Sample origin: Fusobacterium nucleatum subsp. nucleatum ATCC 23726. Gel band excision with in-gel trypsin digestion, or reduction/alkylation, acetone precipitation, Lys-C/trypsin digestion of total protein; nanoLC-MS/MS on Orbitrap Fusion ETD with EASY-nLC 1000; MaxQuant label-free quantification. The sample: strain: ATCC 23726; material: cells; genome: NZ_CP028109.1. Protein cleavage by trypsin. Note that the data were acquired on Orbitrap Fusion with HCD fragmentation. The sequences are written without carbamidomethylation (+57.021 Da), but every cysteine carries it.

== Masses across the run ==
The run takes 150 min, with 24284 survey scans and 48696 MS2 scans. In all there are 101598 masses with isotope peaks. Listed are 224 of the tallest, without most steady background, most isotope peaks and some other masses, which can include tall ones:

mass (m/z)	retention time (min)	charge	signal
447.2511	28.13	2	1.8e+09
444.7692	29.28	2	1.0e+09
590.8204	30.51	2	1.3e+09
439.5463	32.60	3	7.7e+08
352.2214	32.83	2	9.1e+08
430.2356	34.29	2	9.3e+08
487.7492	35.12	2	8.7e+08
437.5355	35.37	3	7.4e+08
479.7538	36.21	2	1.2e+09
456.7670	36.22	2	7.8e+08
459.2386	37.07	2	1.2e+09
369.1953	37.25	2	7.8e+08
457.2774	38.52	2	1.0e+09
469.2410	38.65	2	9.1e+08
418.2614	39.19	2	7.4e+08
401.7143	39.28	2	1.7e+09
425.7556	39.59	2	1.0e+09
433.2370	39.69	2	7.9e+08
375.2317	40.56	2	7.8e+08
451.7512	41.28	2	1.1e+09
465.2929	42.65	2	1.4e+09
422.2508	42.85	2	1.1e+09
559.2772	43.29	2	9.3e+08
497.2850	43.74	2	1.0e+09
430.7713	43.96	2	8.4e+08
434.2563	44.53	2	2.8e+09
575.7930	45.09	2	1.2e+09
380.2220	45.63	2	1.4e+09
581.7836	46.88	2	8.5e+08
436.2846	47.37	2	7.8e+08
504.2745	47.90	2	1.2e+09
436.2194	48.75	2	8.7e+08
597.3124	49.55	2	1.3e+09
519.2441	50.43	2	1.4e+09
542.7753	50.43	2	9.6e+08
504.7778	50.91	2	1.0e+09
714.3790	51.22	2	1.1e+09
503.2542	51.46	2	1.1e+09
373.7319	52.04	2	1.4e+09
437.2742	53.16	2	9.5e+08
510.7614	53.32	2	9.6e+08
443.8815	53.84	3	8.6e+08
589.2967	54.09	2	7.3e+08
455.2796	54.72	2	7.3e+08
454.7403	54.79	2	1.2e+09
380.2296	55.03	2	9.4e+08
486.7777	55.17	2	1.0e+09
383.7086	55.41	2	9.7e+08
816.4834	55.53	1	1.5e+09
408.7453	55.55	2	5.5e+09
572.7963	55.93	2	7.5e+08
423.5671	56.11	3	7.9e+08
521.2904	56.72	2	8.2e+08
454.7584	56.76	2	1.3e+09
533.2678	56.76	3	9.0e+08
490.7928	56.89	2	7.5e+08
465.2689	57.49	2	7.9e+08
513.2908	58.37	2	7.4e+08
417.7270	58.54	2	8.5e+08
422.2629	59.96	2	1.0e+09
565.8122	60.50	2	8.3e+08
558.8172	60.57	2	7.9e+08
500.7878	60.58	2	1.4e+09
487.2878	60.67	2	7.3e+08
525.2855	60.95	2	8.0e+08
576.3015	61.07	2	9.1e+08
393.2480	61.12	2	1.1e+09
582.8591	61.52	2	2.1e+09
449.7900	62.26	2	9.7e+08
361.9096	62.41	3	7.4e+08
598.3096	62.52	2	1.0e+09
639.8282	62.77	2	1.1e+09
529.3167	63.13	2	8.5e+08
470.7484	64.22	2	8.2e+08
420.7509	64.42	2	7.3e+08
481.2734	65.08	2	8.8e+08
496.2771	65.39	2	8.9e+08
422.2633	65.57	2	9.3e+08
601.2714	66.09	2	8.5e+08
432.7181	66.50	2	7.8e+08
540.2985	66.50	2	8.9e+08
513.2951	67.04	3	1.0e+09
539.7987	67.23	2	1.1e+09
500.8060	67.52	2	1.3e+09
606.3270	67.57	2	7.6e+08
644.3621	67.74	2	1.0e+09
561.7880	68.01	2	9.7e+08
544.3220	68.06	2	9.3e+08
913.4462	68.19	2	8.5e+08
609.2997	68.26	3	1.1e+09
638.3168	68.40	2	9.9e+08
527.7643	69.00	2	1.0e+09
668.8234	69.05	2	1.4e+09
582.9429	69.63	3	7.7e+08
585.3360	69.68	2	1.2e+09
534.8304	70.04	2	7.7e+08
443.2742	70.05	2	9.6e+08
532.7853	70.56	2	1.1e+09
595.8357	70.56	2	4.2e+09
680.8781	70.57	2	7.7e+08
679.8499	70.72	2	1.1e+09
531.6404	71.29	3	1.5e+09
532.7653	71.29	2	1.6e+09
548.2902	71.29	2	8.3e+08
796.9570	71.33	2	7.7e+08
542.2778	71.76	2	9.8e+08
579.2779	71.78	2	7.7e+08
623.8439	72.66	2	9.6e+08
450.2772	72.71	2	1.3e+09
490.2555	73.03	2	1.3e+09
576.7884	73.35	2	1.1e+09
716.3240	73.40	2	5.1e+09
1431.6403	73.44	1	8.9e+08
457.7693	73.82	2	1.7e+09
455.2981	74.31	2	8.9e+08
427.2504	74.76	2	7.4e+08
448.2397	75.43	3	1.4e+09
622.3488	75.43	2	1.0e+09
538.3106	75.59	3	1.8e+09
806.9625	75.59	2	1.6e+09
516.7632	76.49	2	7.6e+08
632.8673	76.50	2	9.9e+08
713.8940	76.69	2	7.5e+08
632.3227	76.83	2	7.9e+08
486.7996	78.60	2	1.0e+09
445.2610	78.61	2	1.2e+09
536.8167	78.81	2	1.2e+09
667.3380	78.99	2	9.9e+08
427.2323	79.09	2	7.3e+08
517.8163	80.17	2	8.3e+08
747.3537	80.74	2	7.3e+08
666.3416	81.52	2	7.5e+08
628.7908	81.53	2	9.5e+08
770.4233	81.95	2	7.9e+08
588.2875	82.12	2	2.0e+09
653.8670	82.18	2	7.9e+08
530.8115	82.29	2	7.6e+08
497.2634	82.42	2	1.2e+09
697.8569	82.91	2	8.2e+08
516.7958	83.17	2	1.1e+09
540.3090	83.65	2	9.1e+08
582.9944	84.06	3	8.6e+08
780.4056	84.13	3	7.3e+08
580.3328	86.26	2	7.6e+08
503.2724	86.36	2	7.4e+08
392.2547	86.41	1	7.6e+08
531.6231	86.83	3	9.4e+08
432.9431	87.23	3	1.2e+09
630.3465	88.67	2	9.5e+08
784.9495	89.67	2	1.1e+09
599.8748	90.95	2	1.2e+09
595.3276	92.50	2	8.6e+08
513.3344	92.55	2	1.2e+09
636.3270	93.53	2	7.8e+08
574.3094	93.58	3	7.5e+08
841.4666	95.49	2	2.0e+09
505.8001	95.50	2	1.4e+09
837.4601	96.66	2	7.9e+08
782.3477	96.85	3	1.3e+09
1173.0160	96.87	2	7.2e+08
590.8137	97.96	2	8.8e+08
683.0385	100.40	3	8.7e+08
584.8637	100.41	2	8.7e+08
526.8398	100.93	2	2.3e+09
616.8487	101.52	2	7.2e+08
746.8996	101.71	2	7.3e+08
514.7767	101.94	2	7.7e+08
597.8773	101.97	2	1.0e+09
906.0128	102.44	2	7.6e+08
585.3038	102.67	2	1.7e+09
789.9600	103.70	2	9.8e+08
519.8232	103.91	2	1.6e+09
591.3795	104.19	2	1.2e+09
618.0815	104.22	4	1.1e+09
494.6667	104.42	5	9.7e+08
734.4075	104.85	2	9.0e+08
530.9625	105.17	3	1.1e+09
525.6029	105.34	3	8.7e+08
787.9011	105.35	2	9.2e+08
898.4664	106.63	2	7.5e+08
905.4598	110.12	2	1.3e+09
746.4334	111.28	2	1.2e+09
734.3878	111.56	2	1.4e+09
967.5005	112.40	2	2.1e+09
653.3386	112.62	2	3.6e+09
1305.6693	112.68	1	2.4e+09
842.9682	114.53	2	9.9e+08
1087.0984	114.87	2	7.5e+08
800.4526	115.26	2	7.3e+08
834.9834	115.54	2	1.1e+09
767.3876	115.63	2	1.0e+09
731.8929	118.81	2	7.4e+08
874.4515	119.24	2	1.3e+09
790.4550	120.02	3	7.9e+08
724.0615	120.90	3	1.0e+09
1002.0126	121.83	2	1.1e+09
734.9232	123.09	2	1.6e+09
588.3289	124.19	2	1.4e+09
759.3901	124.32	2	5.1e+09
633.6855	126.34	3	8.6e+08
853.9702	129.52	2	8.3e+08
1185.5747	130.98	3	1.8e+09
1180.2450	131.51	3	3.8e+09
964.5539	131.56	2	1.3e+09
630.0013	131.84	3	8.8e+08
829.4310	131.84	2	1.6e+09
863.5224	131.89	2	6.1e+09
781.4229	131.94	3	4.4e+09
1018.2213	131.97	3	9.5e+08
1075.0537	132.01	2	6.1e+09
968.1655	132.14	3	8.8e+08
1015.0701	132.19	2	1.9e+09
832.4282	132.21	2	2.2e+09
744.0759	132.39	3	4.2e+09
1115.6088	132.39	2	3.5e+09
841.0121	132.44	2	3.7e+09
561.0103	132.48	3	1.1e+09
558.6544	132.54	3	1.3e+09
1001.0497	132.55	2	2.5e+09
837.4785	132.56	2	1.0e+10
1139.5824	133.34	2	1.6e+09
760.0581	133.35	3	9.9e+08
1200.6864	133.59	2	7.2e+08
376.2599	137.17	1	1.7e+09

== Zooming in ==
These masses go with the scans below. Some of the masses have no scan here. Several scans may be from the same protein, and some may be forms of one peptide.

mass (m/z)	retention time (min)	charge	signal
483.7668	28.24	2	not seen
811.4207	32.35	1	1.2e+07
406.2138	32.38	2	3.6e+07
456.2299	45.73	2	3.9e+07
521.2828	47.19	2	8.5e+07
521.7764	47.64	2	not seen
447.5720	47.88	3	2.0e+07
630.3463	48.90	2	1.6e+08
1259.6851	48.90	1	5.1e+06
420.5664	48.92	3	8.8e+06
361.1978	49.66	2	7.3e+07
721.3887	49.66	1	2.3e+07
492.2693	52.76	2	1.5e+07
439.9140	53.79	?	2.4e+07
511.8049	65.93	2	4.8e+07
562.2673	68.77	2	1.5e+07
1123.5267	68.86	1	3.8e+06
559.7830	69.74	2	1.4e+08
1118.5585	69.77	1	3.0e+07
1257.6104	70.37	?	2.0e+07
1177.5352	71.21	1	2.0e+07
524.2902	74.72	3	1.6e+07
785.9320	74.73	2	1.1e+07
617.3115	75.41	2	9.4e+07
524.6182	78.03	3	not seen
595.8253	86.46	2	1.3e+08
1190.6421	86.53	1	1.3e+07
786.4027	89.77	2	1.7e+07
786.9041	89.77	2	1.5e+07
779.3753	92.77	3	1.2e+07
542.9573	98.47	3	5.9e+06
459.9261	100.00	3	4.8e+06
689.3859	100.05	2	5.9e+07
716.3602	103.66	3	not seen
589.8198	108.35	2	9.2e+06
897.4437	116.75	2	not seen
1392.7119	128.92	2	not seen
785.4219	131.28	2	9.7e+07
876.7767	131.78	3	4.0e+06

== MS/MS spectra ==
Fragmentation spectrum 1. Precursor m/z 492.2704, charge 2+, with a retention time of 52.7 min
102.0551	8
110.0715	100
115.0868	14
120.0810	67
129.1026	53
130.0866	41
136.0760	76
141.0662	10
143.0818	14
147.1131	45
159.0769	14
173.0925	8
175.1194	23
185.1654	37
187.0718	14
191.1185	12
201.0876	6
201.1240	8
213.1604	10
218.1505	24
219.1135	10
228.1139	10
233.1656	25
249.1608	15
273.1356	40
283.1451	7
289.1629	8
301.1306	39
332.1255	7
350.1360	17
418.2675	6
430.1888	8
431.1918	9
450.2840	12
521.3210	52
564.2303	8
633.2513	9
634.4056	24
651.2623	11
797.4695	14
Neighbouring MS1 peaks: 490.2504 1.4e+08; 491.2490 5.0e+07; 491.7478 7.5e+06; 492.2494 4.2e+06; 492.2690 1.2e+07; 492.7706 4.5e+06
Marked peaks: 102.0551 is imm E, 120.0810 is imm F, 136.0760 is imm Y, 159.0769 is a2, 175.1194 is y1, 187.0718 is b2, 332.1255 is b3-H2O, 350.1360 is b3, 450.2840 is y3, 521.3210 is y4, 634.4056 is y5, 797.4695 is y6
Putative peptide: GEYIAFKR
Probability correct: 0.99
Other candidates: none found
Protein: Glycine--tRNA ligase beta subunit (glyS, Q8RH44)

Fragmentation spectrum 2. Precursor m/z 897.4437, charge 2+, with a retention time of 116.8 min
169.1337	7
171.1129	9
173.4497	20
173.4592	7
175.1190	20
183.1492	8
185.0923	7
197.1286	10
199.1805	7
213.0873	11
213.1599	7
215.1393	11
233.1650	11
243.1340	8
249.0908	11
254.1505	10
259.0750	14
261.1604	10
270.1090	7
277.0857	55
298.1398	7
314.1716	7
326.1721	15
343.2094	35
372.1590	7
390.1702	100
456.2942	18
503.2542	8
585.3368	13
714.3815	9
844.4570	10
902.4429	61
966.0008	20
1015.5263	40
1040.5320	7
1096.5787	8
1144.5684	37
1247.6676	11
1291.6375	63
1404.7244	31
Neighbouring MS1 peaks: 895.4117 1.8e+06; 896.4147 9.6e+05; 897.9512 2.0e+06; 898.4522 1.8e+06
Marked peaks: 171.1129 is int. IG, 175.1190 is y1, 213.0873 is b2-CH4SO, 215.1393 is int. EL-CO, 233.1650 is int. LF-CO, 243.1340 is int. EL, 249.0908 is a2, 259.0750 is b2-H2O, 261.1604 is int. LF, 277.0857 is b2, 326.1721 is b3-CH4SO, 343.2094 is y3, 372.1590 is b3-H2O, 390.1702 is b3, 456.2942 is y4, 503.2542 is b4, 585.3368 is y5, 714.3815 is y6, 902.4429 is y8, 1015.5263 is y9, 1144.5684 is y10, 1291.6375 is y11, 1404.7244 is y12
Putative peptide: M[+15.9949]ELLFEIGMEEIPAR
Probability correct: 0.99
Other candidates: none found
Protein: Glycine--tRNA ligase beta subunit (glyS, Q8RH44)

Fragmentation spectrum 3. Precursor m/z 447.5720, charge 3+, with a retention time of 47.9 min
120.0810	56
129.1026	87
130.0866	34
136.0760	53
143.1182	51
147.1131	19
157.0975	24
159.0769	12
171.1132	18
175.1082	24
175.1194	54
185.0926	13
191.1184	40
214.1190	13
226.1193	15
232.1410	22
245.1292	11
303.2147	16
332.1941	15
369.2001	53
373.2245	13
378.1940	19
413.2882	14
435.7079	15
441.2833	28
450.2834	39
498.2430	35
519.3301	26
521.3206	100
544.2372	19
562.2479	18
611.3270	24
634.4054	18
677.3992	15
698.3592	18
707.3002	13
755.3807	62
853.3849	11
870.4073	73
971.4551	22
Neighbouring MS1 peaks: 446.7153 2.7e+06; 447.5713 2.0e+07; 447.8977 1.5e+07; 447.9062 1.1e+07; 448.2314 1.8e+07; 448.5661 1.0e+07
Relative to scan 1, this peptide measures about 357.17 Da heavier. Shared peaks include that scan's y1, y3, y4 and y5. Shifted by that mass: that scan's b2 to 544.2372 (b5 here), b3 to 707.3002 (b6 here).
Marked peaks: 120.0810 is imm F, 136.0760 is imm Y, 175.1194 is y1, 303.2147 is y2, 450.2834 is y3, 521.3206 is y4, 544.2372 is b5, 634.4054 is y5, 707.3002 is b6
Putative peptide: NDKGEYIAFKR
Probability correct: 0.95
Other candidates: none found
Protein: Glycine--tRNA ligase beta subunit (glyS, Q8RH44)
Probably mixed in: VGITTNGSLEHGR (3+), giving 157.0975 is b2, 232.1410 is y2, 369.2001 is y3, 498.2430 is y4, 611.3270 is y5, 698.3592 is y6, 755.3807 is y7

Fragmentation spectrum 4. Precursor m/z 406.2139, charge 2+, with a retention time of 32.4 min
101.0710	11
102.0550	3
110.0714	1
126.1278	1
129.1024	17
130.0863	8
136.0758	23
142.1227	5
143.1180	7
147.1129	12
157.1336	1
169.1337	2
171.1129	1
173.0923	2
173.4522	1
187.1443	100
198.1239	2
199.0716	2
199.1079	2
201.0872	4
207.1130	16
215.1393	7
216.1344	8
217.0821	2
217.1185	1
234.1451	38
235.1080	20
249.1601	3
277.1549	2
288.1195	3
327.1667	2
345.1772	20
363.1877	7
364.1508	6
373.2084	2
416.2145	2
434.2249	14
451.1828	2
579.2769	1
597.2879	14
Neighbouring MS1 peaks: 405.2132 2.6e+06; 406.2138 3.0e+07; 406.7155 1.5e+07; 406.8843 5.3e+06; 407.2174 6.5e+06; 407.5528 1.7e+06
Marked peaks: 102.0550 is imm E, 129.1024 is y1-H2O, 130.0863 is y1-NH3, 136.0758 is imm Y, 147.1129 is y1, 173.0923 is int. AE-CO, 187.1443 is a2, 199.0716 is int. ES-H2O, 201.0872 is int. AE, 207.1130 is int. YA-CO, 215.1393 is b2, 216.1344 is y2-H2O, 217.0821 is int. ES, 217.1185 is y2-NH3, 234.1451 is y2, 235.1080 is int. YA, 249.1601 is int. LY-CO, 277.1549 is int. LY, 288.1195 is int. AES, 345.1772 is y3-H2O, 363.1877 is y3, 364.1508 is int. YAE, 416.2145 is y4-H2O, 434.2249 is y4, 451.1828 is int. YAES, 579.2769 is y5-H2O, 597.2879 is y5
Putative peptide: TLYAESK
Probability correct: 0.99
Other candidates: none found
Protein: Glycine--tRNA ligase beta subunit (glyS, Q8RH44)

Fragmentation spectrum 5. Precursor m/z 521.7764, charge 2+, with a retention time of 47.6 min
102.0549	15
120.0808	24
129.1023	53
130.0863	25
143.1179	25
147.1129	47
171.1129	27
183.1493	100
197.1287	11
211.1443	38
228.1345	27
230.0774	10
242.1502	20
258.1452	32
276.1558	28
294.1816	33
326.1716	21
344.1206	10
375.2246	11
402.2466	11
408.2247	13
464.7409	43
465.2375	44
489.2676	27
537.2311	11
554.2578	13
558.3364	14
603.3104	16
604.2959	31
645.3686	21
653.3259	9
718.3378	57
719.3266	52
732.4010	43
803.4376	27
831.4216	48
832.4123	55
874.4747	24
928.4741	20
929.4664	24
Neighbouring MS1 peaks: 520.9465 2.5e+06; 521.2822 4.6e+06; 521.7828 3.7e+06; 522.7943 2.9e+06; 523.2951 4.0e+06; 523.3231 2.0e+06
Marked peaks: 102.0549 is imm E, 129.1023 is y1-H2O, 130.0863 is y1-NH3, 147.1129 is y1, 183.1493 is a2, 211.1443 is b2, 230.0774 is int. N[+0.9840]N, 258.1452 is y2-H2O, 276.1558 is y2, 326.1716 is int. PLD, 375.2246 is y3, 465.2375 is y8^2+, 489.2676 is y4, 604.2959 is y5, 719.3266 is y6, 832.4123 is y7, 929.4664 is y8
Putative peptide: IPLDN[+0.9840]NVEK
Probability correct: 0.75
Other candidates: IPLDNNVEK selected as M+1 - 0.15
The extra dalton could be deamidation or an isotope peak.
Protein: Glycine--tRNA ligase beta subunit (glyS, Q8RH44)

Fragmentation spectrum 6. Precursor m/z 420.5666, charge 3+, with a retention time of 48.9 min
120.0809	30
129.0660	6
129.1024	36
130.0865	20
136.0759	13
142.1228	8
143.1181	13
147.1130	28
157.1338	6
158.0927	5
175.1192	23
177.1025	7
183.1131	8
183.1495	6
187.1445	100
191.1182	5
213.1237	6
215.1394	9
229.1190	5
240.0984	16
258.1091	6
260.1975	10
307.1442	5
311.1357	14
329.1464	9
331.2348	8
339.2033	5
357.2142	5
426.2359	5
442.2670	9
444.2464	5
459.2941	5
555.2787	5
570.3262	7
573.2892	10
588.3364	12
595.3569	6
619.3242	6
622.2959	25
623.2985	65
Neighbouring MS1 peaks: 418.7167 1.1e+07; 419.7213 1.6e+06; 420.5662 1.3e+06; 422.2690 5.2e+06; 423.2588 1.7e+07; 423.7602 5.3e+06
Marked peaks: 129.1024 is y1-H2O, 130.0865 is y1-NH3, 147.1130 is y1, 260.1975 is y2, 311.1357 is int. EQA-H2O, 329.1464 is int. EQA, 331.2348 is y3, 339.2033 is b3-H2O, 357.2142 is b3, 426.2359 is b4-H2O, 442.2670 is y4-NH3, 444.2464 is b4, 459.2941 is y4, 555.2787 is b5-H2O, 570.3262 is y5-H2O, 573.2892 is b5, 588.3364 is y5
Putative peptide: KVESEVEQAIK
Probability correct: 0.99
Other candidates: none found
Protein: Glycine--tRNA ligase beta subunit (glyS, Q8RH44)

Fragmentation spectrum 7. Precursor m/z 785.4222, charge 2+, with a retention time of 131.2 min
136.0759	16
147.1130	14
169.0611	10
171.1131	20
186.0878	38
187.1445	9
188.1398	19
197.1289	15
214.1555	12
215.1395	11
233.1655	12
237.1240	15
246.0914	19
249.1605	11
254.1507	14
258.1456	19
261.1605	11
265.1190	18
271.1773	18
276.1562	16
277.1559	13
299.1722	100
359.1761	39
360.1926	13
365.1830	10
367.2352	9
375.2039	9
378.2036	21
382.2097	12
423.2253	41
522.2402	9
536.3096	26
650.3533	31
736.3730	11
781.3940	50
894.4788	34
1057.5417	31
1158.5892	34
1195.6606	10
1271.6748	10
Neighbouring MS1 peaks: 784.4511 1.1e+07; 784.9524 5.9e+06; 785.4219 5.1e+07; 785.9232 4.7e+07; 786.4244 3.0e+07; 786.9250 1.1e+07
Marked peaks: 136.0759 is imm Y, 147.1130 is y1, 171.1131 is b2, 186.0878 is int. GQ, 187.1445 is int. LT-CO, 197.1289 is int. LT-H2O, 215.1395 is int. LT, 233.1655 is int. LF-CO, 237.1240 is int. TY-CO, 246.0914 is int. MN, 249.1605 is int. YI-CO, 258.1456 is y2-H2O, 261.1605 is int. LF, 265.1190 is int. TY, 271.1773 is a3, 276.1562 is y2, 277.1559 is int. YI, 299.1722 is b3, 359.1761 is int. IMN, 360.1926 is int. LTY-H2O, 375.2039 is int. NLF, 378.2036 is int. LTY, 423.2253 is y3, 522.2402 is int. YIMN, 536.3096 is y4, 650.3533 is y5, 781.3940 is y6, 894.4788 is y7, 1057.5417 is y8, 1158.5892 is y9, 1271.6748 is y10
Putative peptide: IGQLTYIMNLFEK
Probability correct: 0.99
Other candidates: none found
Protein: Glycine--tRNA ligase beta subunit (glyS, Q8RH44)

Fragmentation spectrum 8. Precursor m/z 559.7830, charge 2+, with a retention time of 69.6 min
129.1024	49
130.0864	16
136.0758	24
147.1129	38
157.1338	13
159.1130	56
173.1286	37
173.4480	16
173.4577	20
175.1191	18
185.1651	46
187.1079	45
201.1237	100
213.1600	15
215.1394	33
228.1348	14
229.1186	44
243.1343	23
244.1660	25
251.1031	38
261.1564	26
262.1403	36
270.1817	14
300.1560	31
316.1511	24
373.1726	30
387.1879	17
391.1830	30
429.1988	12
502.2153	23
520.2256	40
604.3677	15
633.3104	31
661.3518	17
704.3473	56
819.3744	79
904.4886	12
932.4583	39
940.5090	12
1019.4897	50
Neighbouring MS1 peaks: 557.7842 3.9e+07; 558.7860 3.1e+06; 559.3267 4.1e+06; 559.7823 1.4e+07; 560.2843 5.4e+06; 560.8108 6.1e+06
Marked peaks: 129.1024 is y1-H2O, 130.0864 is y1-NH3, 147.1129 is y1, 159.1130 is a2, 173.1286 is int. SL-CO, 187.1079 is b2, 201.1237 is int. SL, 215.1394 is int. LE-CO, 229.1186 is int. LD, 243.1343 is int. LE, 262.1403 is y2, 300.1560 is int. LDA, 316.1511 is int. SLD, 373.1726 is y3-H2O, 387.1879 is int. SLDA, 391.1830 is y3, 429.1988 is int. DALE, 502.2153 is y4-H2O, 520.2256 is y4, 633.3104 is y5, 704.3473 is y6, 819.3744 is y7, 932.4583 is y8, 1019.4897 is y9
Putative peptide: VSLDALEEDK
Probability correct: 0.99
Other candidates: none found
Protein: Glycine--tRNA ligase beta subunit (glyS, Q8RH44)

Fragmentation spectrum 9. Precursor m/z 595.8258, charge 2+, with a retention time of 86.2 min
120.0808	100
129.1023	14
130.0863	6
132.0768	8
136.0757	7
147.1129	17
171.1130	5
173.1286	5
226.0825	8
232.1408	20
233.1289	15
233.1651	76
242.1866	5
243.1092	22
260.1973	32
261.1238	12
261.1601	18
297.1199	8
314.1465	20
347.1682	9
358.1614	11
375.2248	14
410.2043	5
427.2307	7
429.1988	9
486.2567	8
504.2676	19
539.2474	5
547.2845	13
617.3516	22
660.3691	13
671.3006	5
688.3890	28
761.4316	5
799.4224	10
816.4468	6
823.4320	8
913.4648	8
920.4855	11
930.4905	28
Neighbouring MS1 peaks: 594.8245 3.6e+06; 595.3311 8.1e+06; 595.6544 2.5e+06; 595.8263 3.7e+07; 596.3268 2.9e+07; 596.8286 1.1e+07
Marked peaks: 120.0808 is imm F, 129.1023 is y1-H2O, 130.0863 is y1-NH3, 147.1129 is y1, 233.1651 is a2, 242.1866 is y2-H2O, 243.1092 is int. NQ, 260.1973 is y2, 261.1601 is b2, 314.1465 is int. NQA, 358.1614 is int. LED, 375.2248 is y3, 427.2307 is int. LNQA, 429.1988 is int. ALED, 486.2567 is y4-H2O, 504.2676 is y4, 617.3516 is y5, 688.3890 is y6, 799.4224 is y7-NH3, 816.4468 is y7, 913.4648 is y8-NH3, 930.4905 is y8
Putative peptide: FLNQALEDLK
Probability correct: 0.99
Other candidates: none found
Protein: Glycine--tRNA ligase beta subunit (glyS, Q8RH44)

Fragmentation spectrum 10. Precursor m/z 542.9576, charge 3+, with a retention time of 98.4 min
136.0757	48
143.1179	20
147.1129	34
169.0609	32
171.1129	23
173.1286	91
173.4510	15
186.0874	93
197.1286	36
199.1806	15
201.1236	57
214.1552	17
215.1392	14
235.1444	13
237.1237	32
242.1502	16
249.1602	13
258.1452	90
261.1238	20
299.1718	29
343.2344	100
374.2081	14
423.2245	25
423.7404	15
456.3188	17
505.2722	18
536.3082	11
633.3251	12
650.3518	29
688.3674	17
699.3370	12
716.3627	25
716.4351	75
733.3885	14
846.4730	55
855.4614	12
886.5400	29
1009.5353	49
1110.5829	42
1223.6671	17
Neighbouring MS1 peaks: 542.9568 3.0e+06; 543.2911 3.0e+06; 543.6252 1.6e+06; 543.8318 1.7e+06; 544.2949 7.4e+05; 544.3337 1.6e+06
Marked peaks: none
Putative peptide: no reliable match

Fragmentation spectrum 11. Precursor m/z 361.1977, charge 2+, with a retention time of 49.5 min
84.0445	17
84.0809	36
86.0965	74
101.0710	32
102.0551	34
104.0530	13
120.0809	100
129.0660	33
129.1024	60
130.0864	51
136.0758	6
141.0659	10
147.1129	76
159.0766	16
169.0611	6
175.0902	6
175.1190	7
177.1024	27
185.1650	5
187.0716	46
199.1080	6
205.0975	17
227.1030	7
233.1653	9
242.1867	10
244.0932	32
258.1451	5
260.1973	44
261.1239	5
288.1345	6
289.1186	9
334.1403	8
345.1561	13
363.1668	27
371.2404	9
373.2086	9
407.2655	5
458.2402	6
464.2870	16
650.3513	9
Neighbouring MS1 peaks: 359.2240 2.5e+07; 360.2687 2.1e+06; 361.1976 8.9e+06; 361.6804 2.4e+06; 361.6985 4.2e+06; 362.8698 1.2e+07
Marked peaks: 84.0445 is imm E-H2O, 84.0809 is imm K-NH3, 86.0965 is imm L/I, 101.0710 is a2, 102.0551 is imm E, 120.0809 is imm F, 129.0660 is b2, 129.1024 is y1-H2O, 130.0864 is y1-NH3, 147.1129 is y1, 159.0766 is int. GE-CO, 169.0611 is int. GE-H2O, 177.1024 is int. GF-CO, 187.0716 is int. GE, 205.0975 is int. GF, 242.1867 is y2-H2O, 244.0932 is int. GEG, 260.1973 is y2, 334.1403 is int. EGF, 407.2655 is y3, 464.2870 is y4, 650.3513 is y6
Putative peptide: AGEGFLK
Probability correct: 0.99
Other candidates: none found
Protein: Glycine--tRNA ligase beta subunit (glyS, Q8RH44)

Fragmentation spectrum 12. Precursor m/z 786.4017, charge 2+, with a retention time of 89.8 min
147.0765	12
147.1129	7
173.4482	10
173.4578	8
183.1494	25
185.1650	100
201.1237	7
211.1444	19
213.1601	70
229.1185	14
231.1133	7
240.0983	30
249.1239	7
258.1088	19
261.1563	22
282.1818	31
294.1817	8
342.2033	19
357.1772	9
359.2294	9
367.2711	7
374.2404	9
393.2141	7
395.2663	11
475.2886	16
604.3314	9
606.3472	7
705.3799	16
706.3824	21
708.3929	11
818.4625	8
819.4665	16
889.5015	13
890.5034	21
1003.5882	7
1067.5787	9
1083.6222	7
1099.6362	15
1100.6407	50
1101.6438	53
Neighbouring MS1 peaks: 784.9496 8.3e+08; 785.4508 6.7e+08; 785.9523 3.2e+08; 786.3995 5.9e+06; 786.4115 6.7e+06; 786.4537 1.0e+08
Marked peaks: 147.1129 is y1, 249.1239 is a2, 1067.5787 is y9
Putative peptide: EFEVSSVENYLKK
Probability correct: 0.40
Other candidates: IDIFLTSGYYHNK selected as M+1 - 0.05
More than one sequence is compatible with the scan.
Protein: Glycine--tRNA ligase beta subunit (glyS, Q8RH44), if the peptide is right

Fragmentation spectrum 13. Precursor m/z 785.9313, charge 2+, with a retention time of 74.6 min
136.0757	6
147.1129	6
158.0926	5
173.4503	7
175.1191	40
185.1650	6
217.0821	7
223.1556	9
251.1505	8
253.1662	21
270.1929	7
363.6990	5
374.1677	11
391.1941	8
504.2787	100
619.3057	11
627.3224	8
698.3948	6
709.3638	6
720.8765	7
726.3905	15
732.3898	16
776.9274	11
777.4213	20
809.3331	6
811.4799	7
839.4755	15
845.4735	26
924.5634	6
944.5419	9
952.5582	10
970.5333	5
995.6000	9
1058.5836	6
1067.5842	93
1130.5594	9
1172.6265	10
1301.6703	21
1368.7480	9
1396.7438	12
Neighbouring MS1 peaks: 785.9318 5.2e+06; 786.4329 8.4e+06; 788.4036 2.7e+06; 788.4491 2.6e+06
Marked peaks: 158.0926 is y1-NH3, 175.1191 is y1, 217.0821 is int. SE, 253.1662 is b2-NH3, 270.1929 is b2, 363.6990 is b6^2+, 374.1677 is y3-NH3, 391.1941 is y3, 504.2787 is y4, 619.3057 is y5, 627.3224 is b5, 698.3948 is a6, 709.3638 is b6-NH3, 720.8765 is y12-NH3^2+, 726.3905 is b6, 732.3898 is y6, 776.9274 is precursor-H2O^2+, 777.4213 is precursor-NH3^2+, 811.4799 is a7, 839.4755 is b7, 845.4735 is y7, 924.5634 is a8, 944.5419 is y8, 952.5582 is b8, 1058.5836 is y9, 1067.5842 is b9, 1172.6265 is y10, 1301.6703 is y11, 1368.7480 is a12, 1396.7438 is b12
Putative peptide: IRENNVIIDISER
Probability correct: 0.99
Other candidates: none found
Protein: Glycine--tRNA ligase beta subunit (glyS, Q8RH44)

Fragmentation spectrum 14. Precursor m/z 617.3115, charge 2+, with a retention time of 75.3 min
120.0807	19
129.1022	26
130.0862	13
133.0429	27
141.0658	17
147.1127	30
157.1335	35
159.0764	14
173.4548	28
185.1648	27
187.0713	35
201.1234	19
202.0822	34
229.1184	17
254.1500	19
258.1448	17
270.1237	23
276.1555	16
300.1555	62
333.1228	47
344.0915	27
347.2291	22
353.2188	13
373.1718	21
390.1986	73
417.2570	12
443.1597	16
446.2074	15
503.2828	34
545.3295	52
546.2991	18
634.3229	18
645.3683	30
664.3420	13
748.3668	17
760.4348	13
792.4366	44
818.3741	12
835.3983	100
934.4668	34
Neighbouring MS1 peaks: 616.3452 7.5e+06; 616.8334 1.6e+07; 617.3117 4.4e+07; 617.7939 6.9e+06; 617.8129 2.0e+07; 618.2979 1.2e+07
Marked peaks: 129.1022 is y1-H2O, 130.0862 is y1-NH3, 147.1127 is y1, 159.0764 is a2, 187.0713 is b2, 201.1234 is int. DL-CO, 202.0822 is int. SN, 229.1184 is int. DL, 258.1448 is y2-H2O, 276.1555 is y2, 300.1555 is b3, 333.1228 is int. SNM, 373.1718 is y3-NH3, 390.1986 is y3, 446.2074 is int. SNMI, 503.2828 is y4, 634.3229 is y5, 748.3668 is y6, 818.3741 is y7-NH3, 835.3983 is y7, 934.4668 is y8
Putative peptide: ADLVSNMINEK
Probability correct: 0.99
Other candidates: none found
Protein: Glycine--tRNA ligase beta subunit (glyS, Q8RH44)

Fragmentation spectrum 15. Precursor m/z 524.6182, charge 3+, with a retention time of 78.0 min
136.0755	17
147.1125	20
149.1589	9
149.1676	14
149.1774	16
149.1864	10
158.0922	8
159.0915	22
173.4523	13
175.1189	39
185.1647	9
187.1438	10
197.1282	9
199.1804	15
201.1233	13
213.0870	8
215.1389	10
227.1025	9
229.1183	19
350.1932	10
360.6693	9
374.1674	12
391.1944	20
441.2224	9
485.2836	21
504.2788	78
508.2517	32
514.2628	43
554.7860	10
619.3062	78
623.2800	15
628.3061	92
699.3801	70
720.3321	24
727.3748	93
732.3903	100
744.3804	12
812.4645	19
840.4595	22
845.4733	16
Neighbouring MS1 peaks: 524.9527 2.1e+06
Relative to scan 13, this peptide measures about 0.98 Da heavier. Shared peaks include scan 13's y1, y3, y4, y5, y6 and y7. Shifted by that mass: that scan's b5 to 628.3061, b6 to 727.3748, b7 to 840.4595.
Marked peaks: 158.0922 is y1-NH3, 175.1189 is y1, 201.1233 is int. IS, 229.1183 is int. ID, 374.1674 is y3-NH3, 391.1944 is y3, 504.2788 is y4, 514.2628 is b4, 619.3062 is y5, 628.3061 is b5, 699.3801 is a6, 727.3748 is b6, 732.3903 is y6, 812.4645 is a7, 840.4595 is b7, 845.4733 is y7
Putative peptide: IREN[+0.9840]NVIIDISER
Probability correct: 0.90
Other candidates: IRENN[+0.9840]VIIDISER - 0.05
Same sequence; the site is what is uncertain.
Protein: Glycine--tRNA ligase beta subunit (glyS, Q8RH44)

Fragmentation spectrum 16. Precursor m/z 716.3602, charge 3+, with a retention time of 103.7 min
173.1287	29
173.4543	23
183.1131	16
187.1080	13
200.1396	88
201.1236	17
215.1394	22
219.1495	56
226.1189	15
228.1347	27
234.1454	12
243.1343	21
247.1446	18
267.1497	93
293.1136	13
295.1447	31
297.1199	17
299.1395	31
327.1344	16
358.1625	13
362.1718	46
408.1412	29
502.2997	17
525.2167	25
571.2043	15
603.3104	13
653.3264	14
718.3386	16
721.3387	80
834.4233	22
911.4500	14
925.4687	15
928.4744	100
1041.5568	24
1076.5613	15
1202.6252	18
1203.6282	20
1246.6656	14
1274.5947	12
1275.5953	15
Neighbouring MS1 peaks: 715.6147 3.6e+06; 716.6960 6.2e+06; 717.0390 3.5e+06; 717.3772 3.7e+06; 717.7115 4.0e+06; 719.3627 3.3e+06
Marked peaks: 267.1497 is a2, 295.1447 is b2, 358.1625 is int. EDL, 408.1412 is int. YED, 571.2043 is int. YYED, 603.3104 is y5, 653.3264 is int. PLDNNV, 718.3386 is y6, 911.4500 is y8-NH3, 928.4744 is y8, 1041.5568 is y9
Putative peptide: FFYYEDLKIPLDNNVEK
Probability correct: 0.90
Other candidates: none found
Protein: Glycine--tRNA ligase beta subunit (glyS, Q8RH44)
Probably mixed in: VFDVIEAEGLNKLPVCMSK (3+), giving 234.1454 is y2, 247.1446 is b2, 362.1718 is b3, 525.2167 is y4, 721.3387 is y6, 834.4233 is y7, 1076.5613 is y9, 1246.6656 is y11

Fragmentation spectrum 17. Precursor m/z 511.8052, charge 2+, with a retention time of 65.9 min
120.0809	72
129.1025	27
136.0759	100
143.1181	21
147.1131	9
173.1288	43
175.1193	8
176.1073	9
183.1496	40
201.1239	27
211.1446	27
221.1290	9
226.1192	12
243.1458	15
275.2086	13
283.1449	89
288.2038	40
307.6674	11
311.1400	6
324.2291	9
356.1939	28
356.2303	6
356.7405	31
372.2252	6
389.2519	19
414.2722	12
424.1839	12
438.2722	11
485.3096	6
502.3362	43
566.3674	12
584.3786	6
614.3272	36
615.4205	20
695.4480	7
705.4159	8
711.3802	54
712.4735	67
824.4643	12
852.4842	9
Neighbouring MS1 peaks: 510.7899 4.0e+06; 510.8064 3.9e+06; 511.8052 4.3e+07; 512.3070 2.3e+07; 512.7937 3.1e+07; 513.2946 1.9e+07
Marked peaks: 120.0809 is imm F, 129.1025 is y1-H2O, 136.0759 is imm Y, 147.1131 is y1, 183.1496 is int. PI-CO, 211.1446 is int. PI, 243.1458 is int. NK, 275.2086 is y2, 283.1449 is a2, 311.1400 is b2, 324.2291 is int. PIL, 356.2303 is int. LNK, 356.7405 is y6^2+, 372.2252 is y3-NH3, 389.2519 is y3, 438.2722 is int. PILN, 485.3096 is y4-NH3, 502.3362 is y4, 566.3674 is int. PILNK, 615.4205 is y5, 695.4480 is y6-NH3, 712.4735 is y6
Putative peptide: YFPILNKK
Probability correct: 0.99
Other candidates: none found
Protein: Glycine--tRNA ligase beta subunit (glyS, Q8RH44)

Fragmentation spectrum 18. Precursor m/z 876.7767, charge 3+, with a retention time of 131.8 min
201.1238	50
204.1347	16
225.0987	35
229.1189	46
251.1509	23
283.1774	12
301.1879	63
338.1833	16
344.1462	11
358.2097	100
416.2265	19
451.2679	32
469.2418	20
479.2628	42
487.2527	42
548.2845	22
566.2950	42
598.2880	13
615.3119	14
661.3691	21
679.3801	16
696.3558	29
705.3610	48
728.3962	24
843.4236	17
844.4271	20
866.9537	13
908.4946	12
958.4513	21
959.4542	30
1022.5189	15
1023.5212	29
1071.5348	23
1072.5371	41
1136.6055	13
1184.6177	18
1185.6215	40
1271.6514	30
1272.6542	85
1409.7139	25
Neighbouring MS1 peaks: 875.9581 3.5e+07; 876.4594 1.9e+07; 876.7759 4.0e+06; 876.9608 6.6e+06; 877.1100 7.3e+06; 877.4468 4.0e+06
Marked peaks: 416.2265 is y4, 487.2527 is y9^2+, 1409.7139 is b13-H2O
Putative peptide: LVLVADEVAEMQEDLDELSIGPSR
Probability correct: 0.60
Other candidates: TVSAQITDLNYVEKSTVSTEDSIK - 0.05
More than one sequence is compatible with the scan.
Protein: a variant or close relative of Glycine--tRNA ligase beta subunit (glyS, Q8RH44), if the peptide is right
Probably mixed in: DLLHSLLDDLQEGPGK (2+), giving 204.1347 is y2, 229.1189 is b2, 301.1879 is y3, 358.2097 is y4, 479.2628 is b4, 566.2950 is b5, 615.3119 is y6, 679.3801 is b6, 728.3962 is y7, 843.4236 is y8, 958.4513 is y9, 1022.5189 is b9, 1071.5348 is y10, 1184.6177 is y11, 1271.6514 is y12

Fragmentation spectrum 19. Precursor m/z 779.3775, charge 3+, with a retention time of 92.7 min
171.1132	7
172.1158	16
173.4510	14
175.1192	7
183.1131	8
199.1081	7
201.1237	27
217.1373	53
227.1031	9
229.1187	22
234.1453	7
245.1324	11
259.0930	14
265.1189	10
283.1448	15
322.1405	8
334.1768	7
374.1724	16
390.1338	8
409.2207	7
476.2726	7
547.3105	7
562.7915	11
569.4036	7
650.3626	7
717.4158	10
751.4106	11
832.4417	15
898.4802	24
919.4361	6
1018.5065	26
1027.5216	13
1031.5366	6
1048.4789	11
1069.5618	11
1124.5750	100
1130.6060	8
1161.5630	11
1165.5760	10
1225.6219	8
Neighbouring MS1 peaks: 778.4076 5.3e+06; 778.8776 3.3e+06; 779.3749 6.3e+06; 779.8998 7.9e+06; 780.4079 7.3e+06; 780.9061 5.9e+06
Marked peaks: 217.1373 is a2, 245.1324 is b2, 374.1724 is b3, 919.4361 is y8, 1048.4789 is y9, 1161.5630 is y10
Putative peptide: MIEEMINNSLLEDEKADVDK
Probability correct: 0.90
Other candidates: none found
Protein: Glycine--tRNA ligase beta subunit (glyS, Q8RH44)
Probably mixed in: LGYTPEFTQLAYR (2+), giving 171.1132 is b2, 175.1192 is y1, 334.1768 is b3, 409.2207 is y3, 650.3626 is y5, 751.4106 is y6, 898.4802 is y7, 1027.5216 is y8, 1124.5750 is y9, 1225.6219 is y10

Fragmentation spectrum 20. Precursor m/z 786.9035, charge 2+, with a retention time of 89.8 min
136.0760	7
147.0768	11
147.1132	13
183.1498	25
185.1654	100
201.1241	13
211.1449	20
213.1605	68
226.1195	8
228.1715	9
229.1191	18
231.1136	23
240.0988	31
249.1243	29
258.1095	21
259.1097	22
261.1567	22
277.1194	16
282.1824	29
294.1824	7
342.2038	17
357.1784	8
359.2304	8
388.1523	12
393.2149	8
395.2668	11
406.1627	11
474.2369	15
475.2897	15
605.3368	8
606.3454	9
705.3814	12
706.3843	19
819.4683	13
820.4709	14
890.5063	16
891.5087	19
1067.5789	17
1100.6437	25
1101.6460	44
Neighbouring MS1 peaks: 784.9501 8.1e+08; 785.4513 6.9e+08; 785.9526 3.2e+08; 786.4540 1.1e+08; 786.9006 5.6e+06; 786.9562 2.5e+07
Marked peaks: 136.0760 is imm Y, 147.1132 is y1, 249.1243 is a2, 259.1097 is b2-H2O, 277.1194 is b2, 388.1523 is b3-H2O, 406.1627 is b3, 1067.5789 is y9
Putative peptide: EFEVSSVENYLKK selected as M+1
Probability correct: 0.65
Other candidates: none found
Protein: Glycine--tRNA ligase beta subunit (glyS, Q8RH44), if the peptide is right

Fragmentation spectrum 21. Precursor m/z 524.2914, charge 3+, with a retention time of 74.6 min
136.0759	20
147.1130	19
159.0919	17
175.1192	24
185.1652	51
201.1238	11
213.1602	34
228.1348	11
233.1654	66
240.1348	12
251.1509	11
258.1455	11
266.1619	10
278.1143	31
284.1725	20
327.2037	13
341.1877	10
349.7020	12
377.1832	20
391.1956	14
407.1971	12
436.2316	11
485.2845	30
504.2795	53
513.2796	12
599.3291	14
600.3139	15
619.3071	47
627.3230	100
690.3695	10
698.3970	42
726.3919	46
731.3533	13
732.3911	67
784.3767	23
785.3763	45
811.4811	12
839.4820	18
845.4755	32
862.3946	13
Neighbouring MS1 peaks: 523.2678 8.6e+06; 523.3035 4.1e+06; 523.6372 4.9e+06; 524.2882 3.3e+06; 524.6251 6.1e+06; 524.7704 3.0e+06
The same neutral mass as scan 13, at another charge and at about the same time. Shared peaks include that scan's b6, b7, y1, y3, y4, y5, y6 and y7.
Marked peaks: 175.1192 is y1, 185.1652 is int. VI-CO, 201.1238 is int. IS, 213.1602 is int. VI, 327.2037 is int. NVI, 391.1956 is y3, 485.2845 is a4, 504.2795 is y4, 513.2796 is b4, 599.3291 is a5, 619.3071 is y5, 627.3230 is b5, 690.3695 is b12-NH3^2+, 698.3970 is a6, 726.3919 is b6, 732.3911 is y6, 811.4811 is a7, 839.4820 is b7, 845.4755 is y7
Putative peptide: IRENNVIIDISER
Probability correct: 0.99
Other candidates: none found
Protein: Glycine--tRNA ligase beta subunit (glyS, Q8RH44)

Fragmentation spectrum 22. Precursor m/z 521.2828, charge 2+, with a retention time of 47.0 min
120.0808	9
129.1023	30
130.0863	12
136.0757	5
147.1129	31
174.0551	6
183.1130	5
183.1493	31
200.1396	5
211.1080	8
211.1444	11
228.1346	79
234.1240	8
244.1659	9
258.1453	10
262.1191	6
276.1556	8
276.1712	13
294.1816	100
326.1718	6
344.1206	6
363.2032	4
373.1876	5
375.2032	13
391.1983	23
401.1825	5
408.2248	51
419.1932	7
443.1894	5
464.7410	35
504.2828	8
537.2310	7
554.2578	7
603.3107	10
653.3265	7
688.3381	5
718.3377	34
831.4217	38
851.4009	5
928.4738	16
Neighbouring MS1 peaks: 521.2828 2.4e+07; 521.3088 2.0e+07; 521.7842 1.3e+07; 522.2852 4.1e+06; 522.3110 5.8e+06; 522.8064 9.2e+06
Relative to scan 16, the neutral mass is about 1105.51 Da lighter. The peaks in common include that scan's y5, y6 and y8.
Marked peaks: 129.1023 is y1-H2O, 130.0863 is y1-NH3, 147.1129 is y1, 183.1493 is a2, 211.1444 is b2, 258.1453 is y2-H2O, 276.1556 is y2, 326.1718 is int. PLD, 344.1206 is int. DNN, 443.1894 is int. DNNV, 464.7410 is y8^2+, 554.2578 is int. PLDNN, 603.3107 is y5, 653.3265 is int. PLDNNV, 718.3377 is y6, 831.4217 is y7, 928.4738 is y8
Putative peptide: IPLDNNVEK
Probability correct: 0.99
Other candidates: none found
Protein: Glycine--tRNA ligase beta subunit (glyS, Q8RH44)

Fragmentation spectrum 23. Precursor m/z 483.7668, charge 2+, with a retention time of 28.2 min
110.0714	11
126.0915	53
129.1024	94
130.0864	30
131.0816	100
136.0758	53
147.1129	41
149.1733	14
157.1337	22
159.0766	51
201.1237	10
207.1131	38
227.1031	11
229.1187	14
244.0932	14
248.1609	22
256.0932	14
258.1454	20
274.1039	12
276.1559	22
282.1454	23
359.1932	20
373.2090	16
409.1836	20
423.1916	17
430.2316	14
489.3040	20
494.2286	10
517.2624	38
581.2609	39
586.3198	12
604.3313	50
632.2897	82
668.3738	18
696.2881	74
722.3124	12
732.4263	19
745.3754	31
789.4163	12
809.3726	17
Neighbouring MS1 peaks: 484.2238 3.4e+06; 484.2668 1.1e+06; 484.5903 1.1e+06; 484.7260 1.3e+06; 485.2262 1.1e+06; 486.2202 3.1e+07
Marked peaks: 129.1024 is y1-H2O, 130.0864 is y1-NH3, 136.0758 is imm Y, 147.1129 is y1, 207.1131 is a2, 244.0932 is int. DGA, 248.1609 is y2, 489.3040 is y5, 586.3198 is y6-H2O, 604.3313 is y6, 732.4263 is y7
Putative peptide: AYKDGALTK
Probability correct: 0.95
Other candidates: none found
Protein: Glycine--tRNA ligase beta subunit (glyS, Q8RH44)
Probably mixed in: SAIDSAM[+15.9949]EK (2+), giving 159.0766 is b2, 276.1559 is y2, 423.1916 is y3, 494.2286 is y4, 581.2609 is y5, 696.2881 is y6, 809.3726 is y7

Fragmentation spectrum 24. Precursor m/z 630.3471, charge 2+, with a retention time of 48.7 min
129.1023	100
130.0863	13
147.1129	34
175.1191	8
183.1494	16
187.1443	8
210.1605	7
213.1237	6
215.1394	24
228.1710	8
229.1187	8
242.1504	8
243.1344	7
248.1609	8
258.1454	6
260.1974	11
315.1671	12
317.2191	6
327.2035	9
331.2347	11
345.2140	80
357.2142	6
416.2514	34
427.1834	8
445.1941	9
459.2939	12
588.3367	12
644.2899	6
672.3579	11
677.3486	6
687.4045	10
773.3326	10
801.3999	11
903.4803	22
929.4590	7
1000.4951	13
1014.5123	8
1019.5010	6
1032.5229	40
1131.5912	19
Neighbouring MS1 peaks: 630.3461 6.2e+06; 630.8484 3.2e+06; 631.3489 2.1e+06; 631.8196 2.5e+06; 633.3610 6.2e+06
Same neutral mass as scan 6, at another charge and at about the same time. The peaks in common include scan 6's b3, y1, y2, y3, y4 and y5.
Marked peaks: 129.1023 is y1-H2O, 130.0863 is y1-NH3, 147.1129 is y1, 210.1605 is b2-H2O, 228.1710 is b2, 260.1974 is y2, 331.2347 is y3, 357.2142 is b3, 445.1941 is int. VESE, 459.2939 is y4, 588.3367 is y5, 672.3579 is b6, 687.4045 is y6, 801.3999 is b7, 903.4803 is y8, 929.4590 is b8, 1000.4951 is b9, 1014.5123 is y9-H2O, 1032.5229 is y9, 1131.5912 is y10
Putative peptide: KVESEVEQAIK
Probability correct: 0.99
Other candidates: none found
Protein: Glycine--tRNA ligase beta subunit (glyS, Q8RH44)

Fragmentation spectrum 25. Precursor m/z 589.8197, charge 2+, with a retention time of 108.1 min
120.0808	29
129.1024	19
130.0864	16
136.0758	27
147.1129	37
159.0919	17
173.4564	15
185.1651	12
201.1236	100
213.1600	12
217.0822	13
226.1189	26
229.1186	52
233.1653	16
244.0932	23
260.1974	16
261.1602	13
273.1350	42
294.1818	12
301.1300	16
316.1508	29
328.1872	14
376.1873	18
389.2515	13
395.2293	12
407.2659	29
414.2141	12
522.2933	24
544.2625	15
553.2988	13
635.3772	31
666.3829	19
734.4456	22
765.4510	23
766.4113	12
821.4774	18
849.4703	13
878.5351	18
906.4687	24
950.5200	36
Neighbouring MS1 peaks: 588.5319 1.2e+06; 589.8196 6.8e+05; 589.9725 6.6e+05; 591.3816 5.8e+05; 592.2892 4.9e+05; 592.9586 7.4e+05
Marked peaks: 120.0808 is imm F, 129.1024 is y1-H2O, 130.0864 is y1-NH3, 147.1129 is y1, 185.1651 is int. VL-CO, 201.1236 is a2, 213.1600 is int. VL, 217.0822 is int. TD, 229.1186 is b2, 233.1653 is int. FL-CO, 260.1974 is y2, 261.1602 is int. FL, 316.1508 is int. TDV, 328.1872 is int. DVL, 376.1873 is int. LDF, 407.2659 is y3, 522.2933 is y4, 544.2625 is b5, 635.3772 is y5, 734.4456 is y6, 849.4703 is y7, 950.5200 is y8
Putative peptide: VETDVLDFLK
Probability correct: 0.99
Other candidates: none found
Protein: Glycine--tRNA ligase beta subunit (glyS, Q8RH44)

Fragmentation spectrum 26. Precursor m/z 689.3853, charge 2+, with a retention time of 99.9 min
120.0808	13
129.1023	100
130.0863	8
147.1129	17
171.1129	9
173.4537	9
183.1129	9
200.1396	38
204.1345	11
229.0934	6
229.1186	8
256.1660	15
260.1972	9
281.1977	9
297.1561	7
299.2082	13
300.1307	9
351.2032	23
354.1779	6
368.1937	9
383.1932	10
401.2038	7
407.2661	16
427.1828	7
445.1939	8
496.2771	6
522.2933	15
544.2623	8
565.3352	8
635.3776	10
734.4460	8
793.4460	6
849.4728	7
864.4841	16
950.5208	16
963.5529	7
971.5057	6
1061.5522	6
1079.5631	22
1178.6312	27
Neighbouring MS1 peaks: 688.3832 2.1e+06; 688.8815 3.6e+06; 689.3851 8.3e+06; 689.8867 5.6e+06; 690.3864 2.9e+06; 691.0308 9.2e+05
Compared with scan 25, the neutral mass is about 199.13 Da heavier. Recurring here: scan 25's y1, y2, y3, y4, y5, y6, y7 and y8.
Marked peaks: 120.0808 is imm F, 129.1023 is y1-H2O, 130.0863 is y1-NH3, 147.1129 is y1, 183.1129 is b2-NH3, 200.1396 is b2, 229.1186 is int. VE, 260.1972 is y2, 281.1977 is b3-H2O, 299.2082 is b3, 407.2661 is y3, 445.1939 is int. VETD, 522.2933 is y4, 635.3776 is y5, 734.4460 is y6, 849.4728 is y7, 950.5208 is y8, 971.5057 is b9, 1061.5522 is y9-H2O, 1079.5631 is y9, 1178.6312 is y10
Putative peptide: AKVETDVLDFLK
Probability correct: 0.99
Other candidates: none found
Protein: Glycine--tRNA ligase beta subunit (glyS, Q8RH44)
Probably mixed in: IGGNAVADITIFGK (2+), giving 171.1129 is b2, 204.1345 is y2, 351.2032 is y3, 565.3352 is y5, 793.4460 is y7, 864.4841 is y8, 963.5529 is y9

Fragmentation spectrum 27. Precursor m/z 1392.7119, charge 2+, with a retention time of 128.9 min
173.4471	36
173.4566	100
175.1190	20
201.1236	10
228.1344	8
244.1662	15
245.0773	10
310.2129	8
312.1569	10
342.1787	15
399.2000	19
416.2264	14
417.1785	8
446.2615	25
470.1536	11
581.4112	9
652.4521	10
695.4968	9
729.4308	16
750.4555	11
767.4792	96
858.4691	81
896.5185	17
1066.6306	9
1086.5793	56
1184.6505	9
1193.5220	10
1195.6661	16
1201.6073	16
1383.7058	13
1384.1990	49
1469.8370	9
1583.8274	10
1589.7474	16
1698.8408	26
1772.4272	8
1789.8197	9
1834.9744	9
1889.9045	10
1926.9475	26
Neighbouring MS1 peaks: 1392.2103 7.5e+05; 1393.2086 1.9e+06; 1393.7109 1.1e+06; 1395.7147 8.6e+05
Marked peaks: 175.1190 is y1, 201.1236 is int. LS, 245.0773 is int. DE, 342.1787 is y3-NH3, 399.2000 is y4-NH3, 416.2264 is y4, 581.4112 is b5, 652.4521 is b6, 729.4308 is y7, 750.4555 is b7-NH3, 767.4792 is b7, 858.4691 is y8, 896.5185 is b8, 1066.6306 is b10, 1086.5793 is y10, 1195.6661 is b11, 1201.6073 is y11, 1383.7058 is precursor-H2O^2+, 1384.1990 is precursor-NH3^2+, 1589.7474 is y14, 1698.8408 is b15, 1789.8197 is y16, 1926.9475 is b17
Putative peptide: RLVLVADEVAEMQEDLDELSIGPSR
Probability correct: 0.99
Other candidates: none found
Protein: a variant or close relative of Glycine--tRNA ligase beta subunit (glyS, Q8RH44)

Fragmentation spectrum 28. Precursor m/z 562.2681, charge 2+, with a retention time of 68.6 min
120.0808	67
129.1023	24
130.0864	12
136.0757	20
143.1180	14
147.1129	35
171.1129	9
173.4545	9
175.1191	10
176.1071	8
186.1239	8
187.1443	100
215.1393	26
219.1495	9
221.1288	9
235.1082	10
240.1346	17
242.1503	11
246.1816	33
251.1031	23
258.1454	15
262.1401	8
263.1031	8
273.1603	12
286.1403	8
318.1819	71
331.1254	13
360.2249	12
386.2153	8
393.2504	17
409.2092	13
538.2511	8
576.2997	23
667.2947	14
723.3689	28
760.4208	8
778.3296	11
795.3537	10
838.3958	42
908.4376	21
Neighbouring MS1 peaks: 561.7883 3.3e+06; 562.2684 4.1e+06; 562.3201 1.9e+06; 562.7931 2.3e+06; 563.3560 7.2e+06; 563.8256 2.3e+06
Marked peaks: 120.0808 is imm F, 129.1023 is y1-H2O, 130.0864 is y1-NH3, 147.1129 is y1, 246.1816 is y2, 258.1454 is a3, 286.1403 is b3, 331.1254 is int. SEN, 360.2249 is y3, 576.2997 is y5, 723.3689 is y6, 838.3958 is y7
Putative peptide: N[+0.9840]GIDFSENVK
Probability correct: 0.95
Other candidates: none found
Protein: Glycine--tRNA ligase beta subunit (glyS, Q8RH44)

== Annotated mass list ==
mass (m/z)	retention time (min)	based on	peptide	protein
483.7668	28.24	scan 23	AYKDGALTK	glyS
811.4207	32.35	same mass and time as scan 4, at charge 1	TLYAESK	glyS
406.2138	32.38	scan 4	TLYAESK	glyS
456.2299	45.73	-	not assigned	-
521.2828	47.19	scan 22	IPLDNNVEK	glyS
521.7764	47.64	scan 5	IPLDN[+0.9840]NVEK (uncertain)	glyS
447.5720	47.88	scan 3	NDKGEYIAFKR	glyS
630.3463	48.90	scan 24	KVESEVEQAIK	glyS
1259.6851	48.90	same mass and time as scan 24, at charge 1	KVESEVEQAIK	glyS
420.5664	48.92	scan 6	KVESEVEQAIK	glyS
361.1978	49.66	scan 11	AGEGFLK	glyS
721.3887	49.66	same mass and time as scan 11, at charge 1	AGEGFLK	glyS
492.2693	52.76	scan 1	GEYIAFKR	glyS
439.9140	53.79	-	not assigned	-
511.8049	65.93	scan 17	YFPILNKK	glyS
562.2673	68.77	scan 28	N[+0.9840]GIDFSENVK	glyS
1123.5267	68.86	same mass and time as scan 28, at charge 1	N[+0.9840]GIDFSENVK	glyS
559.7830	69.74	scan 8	VSLDALEEDK	glyS
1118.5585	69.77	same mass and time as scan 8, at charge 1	VSLDALEEDK	glyS
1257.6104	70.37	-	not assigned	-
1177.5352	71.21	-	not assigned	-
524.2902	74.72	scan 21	IRENNVIIDISER	glyS
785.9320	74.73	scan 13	IRENNVIIDISER	glyS
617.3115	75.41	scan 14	ADLVSNMINEK	glyS
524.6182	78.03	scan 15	IREN[+0.9840]NVIIDISER (site uncertain)	glyS
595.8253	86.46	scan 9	FLNQALEDLK	glyS
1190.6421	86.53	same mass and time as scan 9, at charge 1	FLNQALEDLK	glyS
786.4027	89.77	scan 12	EFEVSSVENYLKK (only a guess)	glyS, if the peptide is right
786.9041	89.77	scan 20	EFEVSSVENYLKK selected as M+1 (uncertain)	glyS, if the peptide is right
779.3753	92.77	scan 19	MIEEMINNSLLEDEKADVDK	glyS
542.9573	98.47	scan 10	not assigned	-
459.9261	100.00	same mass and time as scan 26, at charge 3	AKVETDVLDFLK	glyS
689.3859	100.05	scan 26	AKVETDVLDFLK	glyS
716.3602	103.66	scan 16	FFYYEDLKIPLDNNVEK	glyS
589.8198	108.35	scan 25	VETDVLDFLK	glyS
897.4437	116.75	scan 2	M[+15.9949]ELLFEIGMEEIPAR	glyS
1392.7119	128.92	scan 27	RLVLVADEVAEMQEDLDELSIGPSR	a variant or close relative of glyS
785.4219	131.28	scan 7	IGQLTYIMNLFEK	glyS
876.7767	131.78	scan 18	LVLVADEVAEMQEDLDELSIGPSR (uncertain)	a variant or close relative of glyS, if the peptide is right

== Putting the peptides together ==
- Scans 1, 2, 3, 4, 5, 6, 7, 8, 9, 11, 13, 14, 15, 16, 17, 19, 21, 22, 23, 24, 25, 26, 27 and 28: 20 peptides of Glycine--tRNA ligase beta subunit (glyS, Q8RH44) or of its close relatives. Scans 12, 18 and 20 may belong here too.